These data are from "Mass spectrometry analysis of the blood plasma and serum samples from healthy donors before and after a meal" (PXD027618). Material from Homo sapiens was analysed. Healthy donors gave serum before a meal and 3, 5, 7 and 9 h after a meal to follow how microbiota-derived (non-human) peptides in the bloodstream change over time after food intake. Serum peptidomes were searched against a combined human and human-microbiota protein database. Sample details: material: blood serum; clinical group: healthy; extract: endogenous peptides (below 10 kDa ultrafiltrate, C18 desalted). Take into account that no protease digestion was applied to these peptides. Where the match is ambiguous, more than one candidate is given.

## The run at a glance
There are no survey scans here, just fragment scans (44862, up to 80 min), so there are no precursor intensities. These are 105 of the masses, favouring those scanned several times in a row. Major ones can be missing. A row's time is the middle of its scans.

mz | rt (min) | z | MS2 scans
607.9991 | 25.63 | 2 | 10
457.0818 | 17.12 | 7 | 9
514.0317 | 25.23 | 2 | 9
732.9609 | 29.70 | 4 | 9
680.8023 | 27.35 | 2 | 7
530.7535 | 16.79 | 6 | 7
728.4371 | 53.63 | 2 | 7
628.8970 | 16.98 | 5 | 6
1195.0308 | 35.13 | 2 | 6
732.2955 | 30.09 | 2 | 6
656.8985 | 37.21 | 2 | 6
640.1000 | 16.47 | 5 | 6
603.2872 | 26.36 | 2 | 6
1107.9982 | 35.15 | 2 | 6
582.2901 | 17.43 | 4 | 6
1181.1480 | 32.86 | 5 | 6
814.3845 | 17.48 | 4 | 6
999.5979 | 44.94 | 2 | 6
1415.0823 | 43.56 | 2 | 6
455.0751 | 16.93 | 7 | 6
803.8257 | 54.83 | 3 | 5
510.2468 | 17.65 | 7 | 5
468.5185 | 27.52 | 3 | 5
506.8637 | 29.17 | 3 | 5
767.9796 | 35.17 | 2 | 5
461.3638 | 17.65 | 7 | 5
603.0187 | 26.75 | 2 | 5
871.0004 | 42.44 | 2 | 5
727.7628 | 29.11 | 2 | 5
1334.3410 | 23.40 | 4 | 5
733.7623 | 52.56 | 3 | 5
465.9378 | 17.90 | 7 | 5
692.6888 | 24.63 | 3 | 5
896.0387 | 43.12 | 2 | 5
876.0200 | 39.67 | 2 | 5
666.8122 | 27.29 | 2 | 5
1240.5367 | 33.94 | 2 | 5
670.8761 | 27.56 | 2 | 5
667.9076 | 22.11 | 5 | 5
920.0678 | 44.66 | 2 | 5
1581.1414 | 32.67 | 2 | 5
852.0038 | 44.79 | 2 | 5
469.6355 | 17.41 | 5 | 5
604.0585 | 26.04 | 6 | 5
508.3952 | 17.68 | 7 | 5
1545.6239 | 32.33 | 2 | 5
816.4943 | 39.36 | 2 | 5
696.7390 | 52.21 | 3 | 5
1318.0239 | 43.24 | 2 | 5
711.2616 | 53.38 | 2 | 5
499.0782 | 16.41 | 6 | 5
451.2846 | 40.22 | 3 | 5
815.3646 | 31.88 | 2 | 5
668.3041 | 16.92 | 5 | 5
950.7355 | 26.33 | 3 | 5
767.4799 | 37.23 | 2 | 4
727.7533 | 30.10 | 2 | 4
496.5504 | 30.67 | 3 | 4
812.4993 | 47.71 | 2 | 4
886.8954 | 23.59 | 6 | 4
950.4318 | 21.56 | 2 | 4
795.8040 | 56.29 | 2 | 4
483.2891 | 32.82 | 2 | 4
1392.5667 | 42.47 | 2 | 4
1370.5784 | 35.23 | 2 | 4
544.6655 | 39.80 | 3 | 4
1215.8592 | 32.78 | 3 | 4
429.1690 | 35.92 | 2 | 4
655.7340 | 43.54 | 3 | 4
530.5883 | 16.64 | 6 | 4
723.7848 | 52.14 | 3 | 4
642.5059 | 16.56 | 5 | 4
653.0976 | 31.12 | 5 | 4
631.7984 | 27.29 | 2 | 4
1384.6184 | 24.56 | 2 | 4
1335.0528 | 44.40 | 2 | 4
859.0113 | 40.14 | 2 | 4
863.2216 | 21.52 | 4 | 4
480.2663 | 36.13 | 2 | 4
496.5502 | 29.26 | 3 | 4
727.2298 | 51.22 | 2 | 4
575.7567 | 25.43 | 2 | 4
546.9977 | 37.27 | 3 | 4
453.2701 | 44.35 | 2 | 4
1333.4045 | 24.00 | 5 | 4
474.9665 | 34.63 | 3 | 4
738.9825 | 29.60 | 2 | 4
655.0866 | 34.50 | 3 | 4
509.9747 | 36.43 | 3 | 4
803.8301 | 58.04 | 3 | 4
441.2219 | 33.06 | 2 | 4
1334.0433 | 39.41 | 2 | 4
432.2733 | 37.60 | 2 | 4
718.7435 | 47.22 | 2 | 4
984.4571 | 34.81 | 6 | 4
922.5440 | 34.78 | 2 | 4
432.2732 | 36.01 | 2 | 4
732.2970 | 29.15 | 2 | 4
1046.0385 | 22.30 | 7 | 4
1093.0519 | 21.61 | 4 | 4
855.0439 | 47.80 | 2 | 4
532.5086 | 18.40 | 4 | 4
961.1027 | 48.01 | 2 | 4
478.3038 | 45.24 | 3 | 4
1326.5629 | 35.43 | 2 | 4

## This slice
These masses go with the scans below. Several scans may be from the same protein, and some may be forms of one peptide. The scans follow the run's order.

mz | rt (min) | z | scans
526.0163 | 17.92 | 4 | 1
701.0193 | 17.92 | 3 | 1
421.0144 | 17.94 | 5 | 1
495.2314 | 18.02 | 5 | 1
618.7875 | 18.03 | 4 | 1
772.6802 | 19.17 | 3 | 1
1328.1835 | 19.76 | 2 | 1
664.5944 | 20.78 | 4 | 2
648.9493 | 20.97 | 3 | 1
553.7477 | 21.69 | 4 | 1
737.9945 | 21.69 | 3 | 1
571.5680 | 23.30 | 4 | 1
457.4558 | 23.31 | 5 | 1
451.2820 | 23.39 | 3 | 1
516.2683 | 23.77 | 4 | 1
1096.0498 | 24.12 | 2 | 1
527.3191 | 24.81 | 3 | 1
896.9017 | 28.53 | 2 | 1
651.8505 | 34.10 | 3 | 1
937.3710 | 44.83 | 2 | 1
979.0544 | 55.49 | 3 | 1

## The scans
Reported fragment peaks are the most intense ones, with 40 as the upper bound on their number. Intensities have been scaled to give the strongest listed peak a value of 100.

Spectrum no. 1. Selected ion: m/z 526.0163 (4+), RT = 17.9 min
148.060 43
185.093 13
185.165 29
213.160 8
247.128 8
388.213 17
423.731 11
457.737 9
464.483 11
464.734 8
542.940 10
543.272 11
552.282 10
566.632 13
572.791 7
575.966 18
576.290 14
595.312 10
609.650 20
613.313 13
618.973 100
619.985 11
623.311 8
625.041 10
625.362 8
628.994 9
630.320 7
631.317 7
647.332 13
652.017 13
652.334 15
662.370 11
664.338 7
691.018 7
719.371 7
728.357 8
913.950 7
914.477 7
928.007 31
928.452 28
Peak labels: 148.060 (y1 +E); 247.128 (y2 +V); 576.290 (y5 +TVE); 388.213 (b6 2+); 423.731 (b7 2+ +A); 552.282 (b9 2+ +QE); 542.940 (b13 3+); 575.966 (b14 3+ +V); 618.973 (b15 3+ +E); 543.272 (b9-H2O 2+)
Possible peptides:
1) (pyro)-QERLHKAQEEHRTVEVE (prob. 99%)

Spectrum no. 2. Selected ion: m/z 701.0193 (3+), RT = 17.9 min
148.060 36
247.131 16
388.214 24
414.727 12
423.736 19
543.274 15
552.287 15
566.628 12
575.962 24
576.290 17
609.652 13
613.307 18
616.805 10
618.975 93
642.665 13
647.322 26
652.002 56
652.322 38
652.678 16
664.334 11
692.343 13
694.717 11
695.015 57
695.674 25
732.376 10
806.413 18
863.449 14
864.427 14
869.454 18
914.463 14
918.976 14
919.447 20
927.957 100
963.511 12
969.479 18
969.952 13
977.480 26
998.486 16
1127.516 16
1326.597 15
The same neutral mass as scan 1, at another charge and at about the same time. Recurring here: that scan's b6 2+, b7 2+, b9 2+, y1, y2 and y5.
Peak labels: 148.060 (y1 +E); 247.131 (y2 +V); 576.290 (y5 +TVE); 732.376 (y6 +R); 869.454 (y7 +H); 998.486 (y8 +E); 1127.516 (y9 +E); 647.322 (b5); 388.214 (b6 2+ +K); 423.736 (b7 2+ +A); 552.287 (b9 2+ +QE); 616.805 (b10 2+ +E); 863.449 (b14 2+); 927.957 (b15 2+ +E); 977.480 (b16 2+ +V); 414.727 (b7-H2O 2+); 543.274 (b9-H2O 2+); 918.976 (b15-H2O 2+); 919.447 (b15-NH3 2+); 695.015 (precursor-H2O 3+)
Possible peptides:
1) (pyro)-QERLHKAQEEHRTVEVE (prob. 99%)

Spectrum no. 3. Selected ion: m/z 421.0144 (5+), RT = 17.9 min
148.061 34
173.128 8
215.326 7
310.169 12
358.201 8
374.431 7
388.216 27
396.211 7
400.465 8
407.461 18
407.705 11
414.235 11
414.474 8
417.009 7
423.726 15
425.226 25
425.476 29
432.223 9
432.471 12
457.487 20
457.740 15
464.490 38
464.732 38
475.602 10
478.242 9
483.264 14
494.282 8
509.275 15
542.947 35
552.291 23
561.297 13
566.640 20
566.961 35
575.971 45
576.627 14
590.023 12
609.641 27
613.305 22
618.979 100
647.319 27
The same neutral mass as scan 2, at another charge and at about the same time. Shared peaks include scan 2's b5, b6 2+, b7 2+, b9 2+ and y1.
Peak labels: 148.061 (y1 +E); 647.319 (b5); 388.216 (b6 2+ +K); 423.726 (b7 2+ +A); 552.291 (b9 2+ +QE); 542.947 (b13 3+); 575.971 (b14 3+ +V); 618.979 (b15 3+ +E); 494.282 (HRTV internal)
Possible peptides:
1) (pyro)-QERLHKAQEEHRTVEVE (prob. 99%)

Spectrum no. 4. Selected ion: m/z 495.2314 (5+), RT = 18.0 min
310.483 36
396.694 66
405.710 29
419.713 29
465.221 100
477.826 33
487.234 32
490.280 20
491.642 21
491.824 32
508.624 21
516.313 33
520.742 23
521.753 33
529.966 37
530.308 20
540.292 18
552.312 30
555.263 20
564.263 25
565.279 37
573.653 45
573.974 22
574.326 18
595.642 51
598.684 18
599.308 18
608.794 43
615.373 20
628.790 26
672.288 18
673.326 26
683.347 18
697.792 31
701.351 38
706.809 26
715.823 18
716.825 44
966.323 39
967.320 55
Peak labels: 396.694 (y6 2+); 465.221 (y7 2+ +H); 310.483 (y7 3+); 565.279 (y9 2+ +SL); 608.794 (y10 2+ +S); 673.326 (y11 2+ +E); 716.825 (y12 2+ +S); 477.826 (y20 5+); 487.234 (b4); 701.351 (b6 +LT); 419.713 (b7 2+ +H); 520.742 (b9 2+ +SD); 564.263 (b10 2+ +S); 628.790 (b11 2+ +E); 672.288 (b12 2+ +S); 715.823 (b13 2+ +S); 683.347 (b6-H2O); 706.809 (b13-H2O 2+); 491.824 (precursor-NH3 5+)
Possible peptides:
1) SQRDLTHSDSESSLHMSDRQR (prob. 99%)

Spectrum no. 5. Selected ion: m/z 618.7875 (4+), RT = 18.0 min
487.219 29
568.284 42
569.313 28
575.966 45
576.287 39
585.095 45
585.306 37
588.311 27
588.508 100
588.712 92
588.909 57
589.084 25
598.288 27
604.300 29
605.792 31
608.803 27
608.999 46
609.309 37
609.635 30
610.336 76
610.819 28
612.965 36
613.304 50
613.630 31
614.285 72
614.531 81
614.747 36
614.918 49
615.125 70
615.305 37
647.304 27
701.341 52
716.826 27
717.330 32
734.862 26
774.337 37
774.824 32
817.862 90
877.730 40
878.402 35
Same neutral mass as scan 4, in a different charge state and at about the same time. The peaks in common include that scan's b6, y10 2+ and y12 2+.
Peak labels: 608.803 (y10 2+); 716.826 (y12 2+ +SE); 774.337 (y13 2+ +D); 817.862 (y14 2+ +S); 487.219 (b4); 701.341 (b6 +LT); 614.285 (precursor-H2O 4+); 614.531 (precursor-NH3 4+); 609.309 (y10 2+ isotope); 717.330 (y12 2+ isotope)
Possible peptides:
1) SQRDLTHSDSESSLHMSDRQR (prob. 90%)

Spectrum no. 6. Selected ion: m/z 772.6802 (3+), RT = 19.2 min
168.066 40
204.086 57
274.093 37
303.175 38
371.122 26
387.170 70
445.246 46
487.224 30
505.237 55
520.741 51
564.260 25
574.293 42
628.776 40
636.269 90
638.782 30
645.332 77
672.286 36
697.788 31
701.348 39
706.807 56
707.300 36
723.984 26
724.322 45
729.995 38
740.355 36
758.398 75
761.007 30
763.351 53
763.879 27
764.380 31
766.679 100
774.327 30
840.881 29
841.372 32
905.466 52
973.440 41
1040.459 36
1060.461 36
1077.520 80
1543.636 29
Against scan 4, this peptide measures about 156.10 Da lighter. The peaks in common include scan 4's b4, b6, b9 2+, b10 2+, b11 2+ and b12 2+. Moved by the same mass, divided by the ion's charge: that scan's y7 2+ to 387.170 (y6 2+ here), y12 2+ to 638.782 (y11 2+ here).
Peak labels: 303.175 (y2 +RQ); 505.237 (y4 +SD); 636.269 (y5 +M); 387.170 (y6 2+ +H); 973.440 (y8 +SL); 638.782 (y11 2+ +SES); 487.224 (b4); 701.348 (b6 +LT); 1040.459 (b9 +HSD); 520.741 (b9 2+); 564.260 (b10 2+ +S); 628.776 (b11 2+ +E); 672.286 (b12 2+ +S); 840.881 (b15 2+ +SLH); 706.807 (b13-H2O 2+); 707.300 (b13-NH3 2+); 763.351 (b14-H2O 2+); 766.679 (precursor-H2O 3+)
Possible peptides:
1) SQRDLTHSDSESSLHMSDRQ (prob. 99%)

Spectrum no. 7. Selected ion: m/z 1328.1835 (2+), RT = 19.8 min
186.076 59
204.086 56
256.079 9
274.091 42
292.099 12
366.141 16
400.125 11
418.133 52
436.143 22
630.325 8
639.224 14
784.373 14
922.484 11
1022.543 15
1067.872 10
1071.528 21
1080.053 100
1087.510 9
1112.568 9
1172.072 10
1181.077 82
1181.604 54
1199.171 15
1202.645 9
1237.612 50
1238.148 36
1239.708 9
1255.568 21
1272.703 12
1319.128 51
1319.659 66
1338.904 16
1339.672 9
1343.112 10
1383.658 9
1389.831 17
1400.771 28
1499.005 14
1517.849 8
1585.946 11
Peak labels: 1255.568 (y11); 1383.658 (y12 +K); 784.373 (y14 2+ +LA); 1272.703 (b12); 1400.771 (b13 +K); 922.484 (b17 2+); 1022.543 (b19 2+ +SL); 1080.053 (b20 2+ +D); 1181.077 (b22 2+ +SD); 1237.612 (b23 2+ +L); 1181.604 (y21-H2O 2+); 1071.528 (b10-NH3); 1172.072 (b22-H2O 2+); 1319.659 (precursor-NH3 2+)
Possible peptides:
1) SSTKGQTKRNLAKGKEESLDSDLY (prob. 60%)

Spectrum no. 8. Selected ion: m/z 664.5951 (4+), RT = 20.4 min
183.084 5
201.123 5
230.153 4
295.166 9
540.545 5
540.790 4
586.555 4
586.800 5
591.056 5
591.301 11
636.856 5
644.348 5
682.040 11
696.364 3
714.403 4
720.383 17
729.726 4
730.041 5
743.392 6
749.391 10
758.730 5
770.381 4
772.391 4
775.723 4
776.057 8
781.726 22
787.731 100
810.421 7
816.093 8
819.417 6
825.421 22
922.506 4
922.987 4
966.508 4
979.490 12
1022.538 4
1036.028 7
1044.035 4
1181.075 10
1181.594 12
Peak labels: 295.166 (y2 +LY); 636.856 (b12 2+); 922.506 (b17 2+); 644.348 (b18 3+ +S); 682.040 (b19 3+ +L); 720.383 (b20 3+ +D); 749.391 (b21 3+ +S); 787.731 (b22 3+ +D); 825.421 (b23 3+ +L); 201.123 (SL internal)
Possible peptides:
1) SSTKGQTKRNLAKGKEESLDSDLY (prob. 90%)

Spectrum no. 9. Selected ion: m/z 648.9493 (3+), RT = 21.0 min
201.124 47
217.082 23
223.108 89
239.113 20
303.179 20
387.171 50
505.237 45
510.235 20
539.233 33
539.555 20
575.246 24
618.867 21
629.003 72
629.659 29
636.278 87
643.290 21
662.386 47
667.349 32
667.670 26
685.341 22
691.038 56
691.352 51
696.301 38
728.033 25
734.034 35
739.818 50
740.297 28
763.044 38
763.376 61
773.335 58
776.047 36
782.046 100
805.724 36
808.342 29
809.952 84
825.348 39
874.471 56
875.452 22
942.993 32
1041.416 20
Against scan 6, this peptide measures about 371.19 Da lighter. The peaks in common include scan 6's y2, y4, y5 and y6 2+.
Peak labels: 303.179 (y2 +RQ); 505.237 (y4 +SD); 636.278 (y5 +M); 773.335 (y6 +H); 387.171 (y6 2+); 696.301 (y12 2+); 739.818 (y13 2+ +S); 808.342 (y14 2+ +H); 539.233 (y14 3+); 1041.416 (b10-H2O); 201.124 (a2)
Possible peptides:
1) DLTHSDSESSLHMSDRQ (prob. 90%)

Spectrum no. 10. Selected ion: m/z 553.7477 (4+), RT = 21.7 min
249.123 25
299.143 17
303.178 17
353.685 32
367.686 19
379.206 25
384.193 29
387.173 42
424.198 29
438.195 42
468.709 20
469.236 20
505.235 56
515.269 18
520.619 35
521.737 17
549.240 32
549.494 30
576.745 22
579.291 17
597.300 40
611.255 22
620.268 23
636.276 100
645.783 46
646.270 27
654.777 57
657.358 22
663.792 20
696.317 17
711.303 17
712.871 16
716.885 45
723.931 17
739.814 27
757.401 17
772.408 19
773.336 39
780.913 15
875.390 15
Against scan 6, this peptide measures about 104.06 Da lighter. Shared peaks include scan 6's y2, y4, y5 and y6 2+. Shifted by that mass, divided by the ion's charge: that scan's b6 to 597.300 (b5 here), b9 2+ to 468.709 (b8 2+ here), b11 2+ to 576.745 (b10 2+ here), b12 2+ to 620.268 (b11 2+ here).
Peak labels: 303.178 (y2 +RQ); 505.235 (y4 +SD); 636.276 (y5 +M); 773.336 (y6 +H); 387.173 (y6 2+); 739.814 (y13 2+); 597.300 (b5); 367.686 (b6 2+ +H); 468.709 (b8 2+ +SD); 576.745 (b10 2+ +SE); 620.268 (b11 2+ +S); 663.792 (b12 2+ +S); 521.737 (y9-H2O 2+); 579.291 (b5-H2O); 611.255 (b11-H2O 2+); 654.777 (b12-H2O 2+); 549.240 (precursor-H2O 4+); 549.494 (precursor-NH3 4+)
Possible peptides:
1) (pyro)-QRDLTHSDSESSLHMSDRQ (prob. 99%)

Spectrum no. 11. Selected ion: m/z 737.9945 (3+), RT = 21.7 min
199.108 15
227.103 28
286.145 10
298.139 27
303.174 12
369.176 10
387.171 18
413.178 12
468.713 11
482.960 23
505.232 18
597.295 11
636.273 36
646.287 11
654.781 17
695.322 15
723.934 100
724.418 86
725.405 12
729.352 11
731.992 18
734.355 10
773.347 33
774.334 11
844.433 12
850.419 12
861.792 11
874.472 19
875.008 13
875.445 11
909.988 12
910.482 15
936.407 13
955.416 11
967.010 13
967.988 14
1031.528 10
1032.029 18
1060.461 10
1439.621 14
Same neutral mass as scan 10, in a different charge state and at about the same time. Shared peaks include scan 10's b5, b8 2+, y2, y4, y5, y6 and y6 2+.
Peak labels: 303.174 (y2 +RQ); 505.232 (y4 +SD); 636.273 (y5 +M); 773.347 (y6 +H); 387.171 (y6 2+); 1060.461 (y9 +SSL); 597.295 (b5); 734.355 (b6 +H); 936.407 (b8 +SD); 468.713 (b8 2+); 1439.621 (b13); 955.416 (b17 2+); 286.145 (y2-NH3); 654.781 (b12-H2O 2+); 731.992 (precursor-H2O 3+)
Possible peptides:
1) (pyro)-QRDLTHSDSESSLHMSDRQ (prob. 90%)

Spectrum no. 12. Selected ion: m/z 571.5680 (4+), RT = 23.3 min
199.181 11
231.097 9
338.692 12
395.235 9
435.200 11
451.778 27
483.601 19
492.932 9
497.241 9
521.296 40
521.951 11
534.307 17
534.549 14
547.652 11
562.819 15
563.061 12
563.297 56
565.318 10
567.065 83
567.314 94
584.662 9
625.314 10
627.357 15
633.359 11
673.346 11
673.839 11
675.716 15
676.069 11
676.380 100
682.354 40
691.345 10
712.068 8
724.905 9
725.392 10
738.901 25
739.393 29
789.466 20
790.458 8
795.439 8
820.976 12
Peak labels: 435.200 (y3 +REM); 563.297 (y4 +K); 676.380 (y5 +I); 338.692 (y5 2+); 789.466 (y6 +I); 395.235 (y6 2+); 451.778 (y7 2+ +I); 820.976 (y13 2+); 547.652 (y13 3+); 675.716 (y16 3+ +KQQ); 691.345 (b11 2+); 712.068 (b17 3+); 497.241 (b4-H2O); 682.354 (b11-H2O 2+); 738.901 (b12-H2O 2+); 739.393 (b12-NH3 2+); 795.439 (b13-H2O 2+); 231.097 (a2); 567.065 (precursor-H2O 4+); 567.314 (precursor-NH3 4+)
Possible peptides:
1) EEKQQPLREKDIIIKREM (prob. 90%)

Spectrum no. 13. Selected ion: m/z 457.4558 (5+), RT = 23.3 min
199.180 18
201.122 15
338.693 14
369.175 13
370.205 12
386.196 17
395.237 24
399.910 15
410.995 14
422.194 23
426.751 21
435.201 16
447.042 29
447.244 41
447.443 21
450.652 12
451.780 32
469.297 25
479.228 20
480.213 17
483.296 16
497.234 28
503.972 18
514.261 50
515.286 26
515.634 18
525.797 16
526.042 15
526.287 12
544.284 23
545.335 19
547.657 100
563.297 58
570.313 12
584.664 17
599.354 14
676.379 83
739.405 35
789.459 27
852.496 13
The same neutral mass as scan 12, at another charge and at about the same time. Shared peaks include scan 12's y3, y4, y5, y5 2+, y6, y6 2+, y7 2+ and y13 3+.
Peak labels: 435.201 (y3 +REM); 563.297 (y4 +K); 676.379 (y5 +I); 338.693 (y5 2+); 789.459 (y6 +I); 395.237 (y6 2+); 451.780 (y7 2+ +I); 547.657 (y13 3+); 369.175 (b3-H2O); 497.234 (b4-H2O); 514.261 (EKQQ internal); 739.405 (PLREKD internal)
Possible peptides:
1) EEKQQPLREKDIIIKREM (prob. 90%)

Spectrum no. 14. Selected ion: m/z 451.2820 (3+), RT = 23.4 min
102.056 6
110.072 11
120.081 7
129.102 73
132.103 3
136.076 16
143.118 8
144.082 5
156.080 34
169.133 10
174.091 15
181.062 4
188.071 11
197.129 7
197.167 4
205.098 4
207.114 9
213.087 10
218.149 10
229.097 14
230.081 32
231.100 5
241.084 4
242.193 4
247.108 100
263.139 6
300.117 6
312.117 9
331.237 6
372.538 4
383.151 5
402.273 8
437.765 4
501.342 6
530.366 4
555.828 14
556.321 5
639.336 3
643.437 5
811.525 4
Peak labels: 132.103 (y1 +L); 331.237 (y3 +KA); 530.366 (y5 +AK); 811.525 (y8 +PAL); 555.828 (y11 2+ +PDS)
Possible peptides:
1) KLPDSPALAKKAL (prob. 90%)

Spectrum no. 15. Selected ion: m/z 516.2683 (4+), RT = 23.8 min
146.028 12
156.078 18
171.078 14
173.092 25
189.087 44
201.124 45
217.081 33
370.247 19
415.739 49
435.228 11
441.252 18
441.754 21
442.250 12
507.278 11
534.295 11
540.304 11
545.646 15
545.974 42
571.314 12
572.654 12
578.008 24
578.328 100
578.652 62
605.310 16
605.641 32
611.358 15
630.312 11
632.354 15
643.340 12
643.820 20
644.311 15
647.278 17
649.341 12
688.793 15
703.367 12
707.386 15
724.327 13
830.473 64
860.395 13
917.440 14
Peak labels: 435.228 (y4); 534.295 (y5 +V); 830.473 (y8 +PAK); 415.739 (y8 2+); 217.081 (b2 +SE); 860.395 (b8); 189.087 (a2)
Possible peptides:
1) SELTKDDAMAAVPAKVSKNS (prob. 90%)

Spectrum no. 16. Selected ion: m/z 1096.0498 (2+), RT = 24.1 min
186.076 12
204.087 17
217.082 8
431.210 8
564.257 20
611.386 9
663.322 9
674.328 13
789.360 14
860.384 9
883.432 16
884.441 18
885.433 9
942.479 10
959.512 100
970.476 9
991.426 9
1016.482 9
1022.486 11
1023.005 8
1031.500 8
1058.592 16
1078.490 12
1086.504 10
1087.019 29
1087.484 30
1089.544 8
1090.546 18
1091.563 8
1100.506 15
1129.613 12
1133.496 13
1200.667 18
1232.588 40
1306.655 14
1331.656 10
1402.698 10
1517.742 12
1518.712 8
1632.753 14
Against scan 15, this peptide measures about 129.04 Da heavier. Recurring here: scan 15's b2 and b8. Moved by the same mass: that scan's y4 to 564.257 (y5 here), y5 to 663.322 (y6 here), y8 to 959.512 (y9 here).
Peak labels: 564.257 (y5); 663.322 (y6 +V); 959.512 (y9 +PAK); 1058.592 (y10 +V); 1129.613 (y11 +A); 1200.667 (y12 +A); 1402.698 (y14 +AM); 1517.742 (y15 +D); 1632.753 (y16 +D); 217.082 (b2 +SE); 431.210 (b4 +LT); 674.328 (b6 +KD); 789.360 (b7 +D); 860.384 (b8 +A); 991.426 (b9 +M); 1133.496 (b11 +AA); 1232.588 (b12 +V); 942.479 (y9-NH3); 970.476 (b19-NH3 2+); 1087.019 (precursor-H2O 2+); 611.386 (PAKVSK internal)
Possible peptides:
1) SELTKDDAMAAVPAKVSKNSE (prob. 99%)

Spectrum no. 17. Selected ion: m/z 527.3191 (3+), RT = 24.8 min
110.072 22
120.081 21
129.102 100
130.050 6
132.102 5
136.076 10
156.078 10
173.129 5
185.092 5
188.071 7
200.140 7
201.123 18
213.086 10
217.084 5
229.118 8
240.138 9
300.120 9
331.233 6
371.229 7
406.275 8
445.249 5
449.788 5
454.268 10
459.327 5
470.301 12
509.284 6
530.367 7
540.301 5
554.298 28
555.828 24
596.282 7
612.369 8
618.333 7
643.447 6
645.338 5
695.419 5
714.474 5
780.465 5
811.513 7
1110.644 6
Compared with scan 14, the neutral mass is about 228.11 Da heavier. Recurring here: scan 14's y1, y3, y5 and y11 2+.
Peak labels: 132.102 (y1 +L); 331.233 (y3 +KA); 459.327 (y4 +K); 530.367 (y5 +A); 643.447 (y6 +L); 406.275 (y8 2+ +PA); 449.788 (y9 2+ +S); 1110.644 (y11 +PD); 555.828 (y11 2+); 612.369 (y12 2+ +L); 229.118 (b2 +VE); 470.301 (b4 +KL); 201.123 (a2); 300.120 (PDS internal); 371.229 (EKL internal); 454.268 (KLPD internal)
Possible peptides:
1) VEKLPDSPALAKKAL (prob. 99%)

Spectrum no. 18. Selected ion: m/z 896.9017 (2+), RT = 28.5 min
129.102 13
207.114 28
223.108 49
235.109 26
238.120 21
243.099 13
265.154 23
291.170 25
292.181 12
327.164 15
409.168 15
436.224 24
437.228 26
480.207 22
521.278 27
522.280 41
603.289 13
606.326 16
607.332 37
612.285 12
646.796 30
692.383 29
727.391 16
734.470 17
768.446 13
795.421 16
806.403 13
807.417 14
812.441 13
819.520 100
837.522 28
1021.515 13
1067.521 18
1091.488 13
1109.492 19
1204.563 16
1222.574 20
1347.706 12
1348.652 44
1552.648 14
Peak labels: 223.108 (y2 +FG); 243.099 (b2 +(ac)-AE); 1109.492 (b11); 1222.574 (b12 +I); 409.168 (b4-H2O); 480.207 (b5-H2O); 1091.488 (b11-H2O); 1204.563 (b12-H2O); 646.796 (b13-NH3 2+); 327.164 (PSAA internal)
Possible peptides:
1) (ac)-AEPSAATQSHSISSSSFG (prob. 60%)

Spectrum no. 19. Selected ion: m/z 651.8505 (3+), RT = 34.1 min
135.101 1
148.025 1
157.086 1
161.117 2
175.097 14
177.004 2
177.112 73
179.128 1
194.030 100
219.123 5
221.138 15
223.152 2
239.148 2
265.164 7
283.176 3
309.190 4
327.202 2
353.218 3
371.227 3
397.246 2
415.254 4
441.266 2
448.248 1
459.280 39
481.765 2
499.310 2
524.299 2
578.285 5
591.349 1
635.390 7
Peak labels: none
Possible peptides: no peptide assigned

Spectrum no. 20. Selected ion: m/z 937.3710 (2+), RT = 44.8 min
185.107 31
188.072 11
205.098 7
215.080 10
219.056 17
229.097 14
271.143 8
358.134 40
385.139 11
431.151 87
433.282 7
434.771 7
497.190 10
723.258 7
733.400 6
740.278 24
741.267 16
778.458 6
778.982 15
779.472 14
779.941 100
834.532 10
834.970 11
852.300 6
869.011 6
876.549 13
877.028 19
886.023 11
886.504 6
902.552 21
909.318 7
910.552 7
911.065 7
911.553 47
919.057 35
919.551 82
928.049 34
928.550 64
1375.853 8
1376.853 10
Peak labels: none
Possible peptides: unidentified

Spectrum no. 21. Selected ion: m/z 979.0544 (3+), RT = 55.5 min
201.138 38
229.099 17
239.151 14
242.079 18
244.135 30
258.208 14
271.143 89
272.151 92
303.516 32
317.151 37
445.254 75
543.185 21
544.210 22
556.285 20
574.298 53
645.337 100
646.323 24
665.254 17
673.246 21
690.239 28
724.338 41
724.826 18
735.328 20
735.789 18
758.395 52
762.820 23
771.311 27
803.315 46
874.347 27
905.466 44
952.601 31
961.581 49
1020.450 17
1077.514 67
Peak labels: none
Possible peptides: none found

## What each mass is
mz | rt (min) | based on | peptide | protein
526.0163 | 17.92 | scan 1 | (pyro)-QERLHKAQEEHRTVEVE | STIM1
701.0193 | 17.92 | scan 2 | (pyro)-QERLHKAQEEHRTVEVE | STIM1
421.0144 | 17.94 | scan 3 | (pyro)-QERLHKAQEEHRTVEVE | STIM1
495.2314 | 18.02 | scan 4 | SQRDLTHSDSESSLHMSDRQR | STIM1
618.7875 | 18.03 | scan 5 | SQRDLTHSDSESSLHMSDRQR | STIM1
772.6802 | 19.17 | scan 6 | SQRDLTHSDSESSLHMSDRQ | STIM1
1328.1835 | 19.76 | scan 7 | SSTKGQTKRNLAKGKEESLDSDLY (uncertain) | PPBP, if the peptide is right
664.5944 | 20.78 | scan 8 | SSTKGQTKRNLAKGKEESLDSDLY | PPBP
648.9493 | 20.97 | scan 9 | DLTHSDSESSLHMSDRQ | STIM1
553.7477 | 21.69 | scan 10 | (pyro)-QRDLTHSDSESSLHMSDRQ | STIM1
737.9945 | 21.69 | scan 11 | (pyro)-QRDLTHSDSESSLHMSDRQ | STIM1
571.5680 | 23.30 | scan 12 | EEKQQPLREKDIIIKREM | DIAPH1
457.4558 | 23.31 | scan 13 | EEKQQPLREKDIIIKREM | DIAPH1
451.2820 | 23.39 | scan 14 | KLPDSPALAKKAL | STIM1
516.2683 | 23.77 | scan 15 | SELTKDDAMAAVPAKVSKNS | DIAPH1
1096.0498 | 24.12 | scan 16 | SELTKDDAMAAVPAKVSKNSE | DIAPH1
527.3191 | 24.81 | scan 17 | VEKLPDSPALAKKAL | STIM1
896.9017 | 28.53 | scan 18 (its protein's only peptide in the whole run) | (ac)-AEPSAATQSHSISSSSFG (uncertain) | RTN3, if the peptide is right (rests on one peptide)
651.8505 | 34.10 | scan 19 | unlabelled | -
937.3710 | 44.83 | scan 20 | unlabelled | -
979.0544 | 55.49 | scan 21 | unlabelled | -

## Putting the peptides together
- Scans 1, 2, 3, 4, 5, 6, 9, 10, 11, 14 and 17: 7 peptides of Stromal interaction molecule 1 (STIM1, Q13586). These scans cover residues 262-278, 512-532 and 569-583 of its 685 residues.
- Scans 12, 13, 15 and 16: 3 peptides of Protein diaphanous homolog 1 (DIAPH1, O60610). These scans cover residues 107-124 and 1235-1255 of its 1272 residues.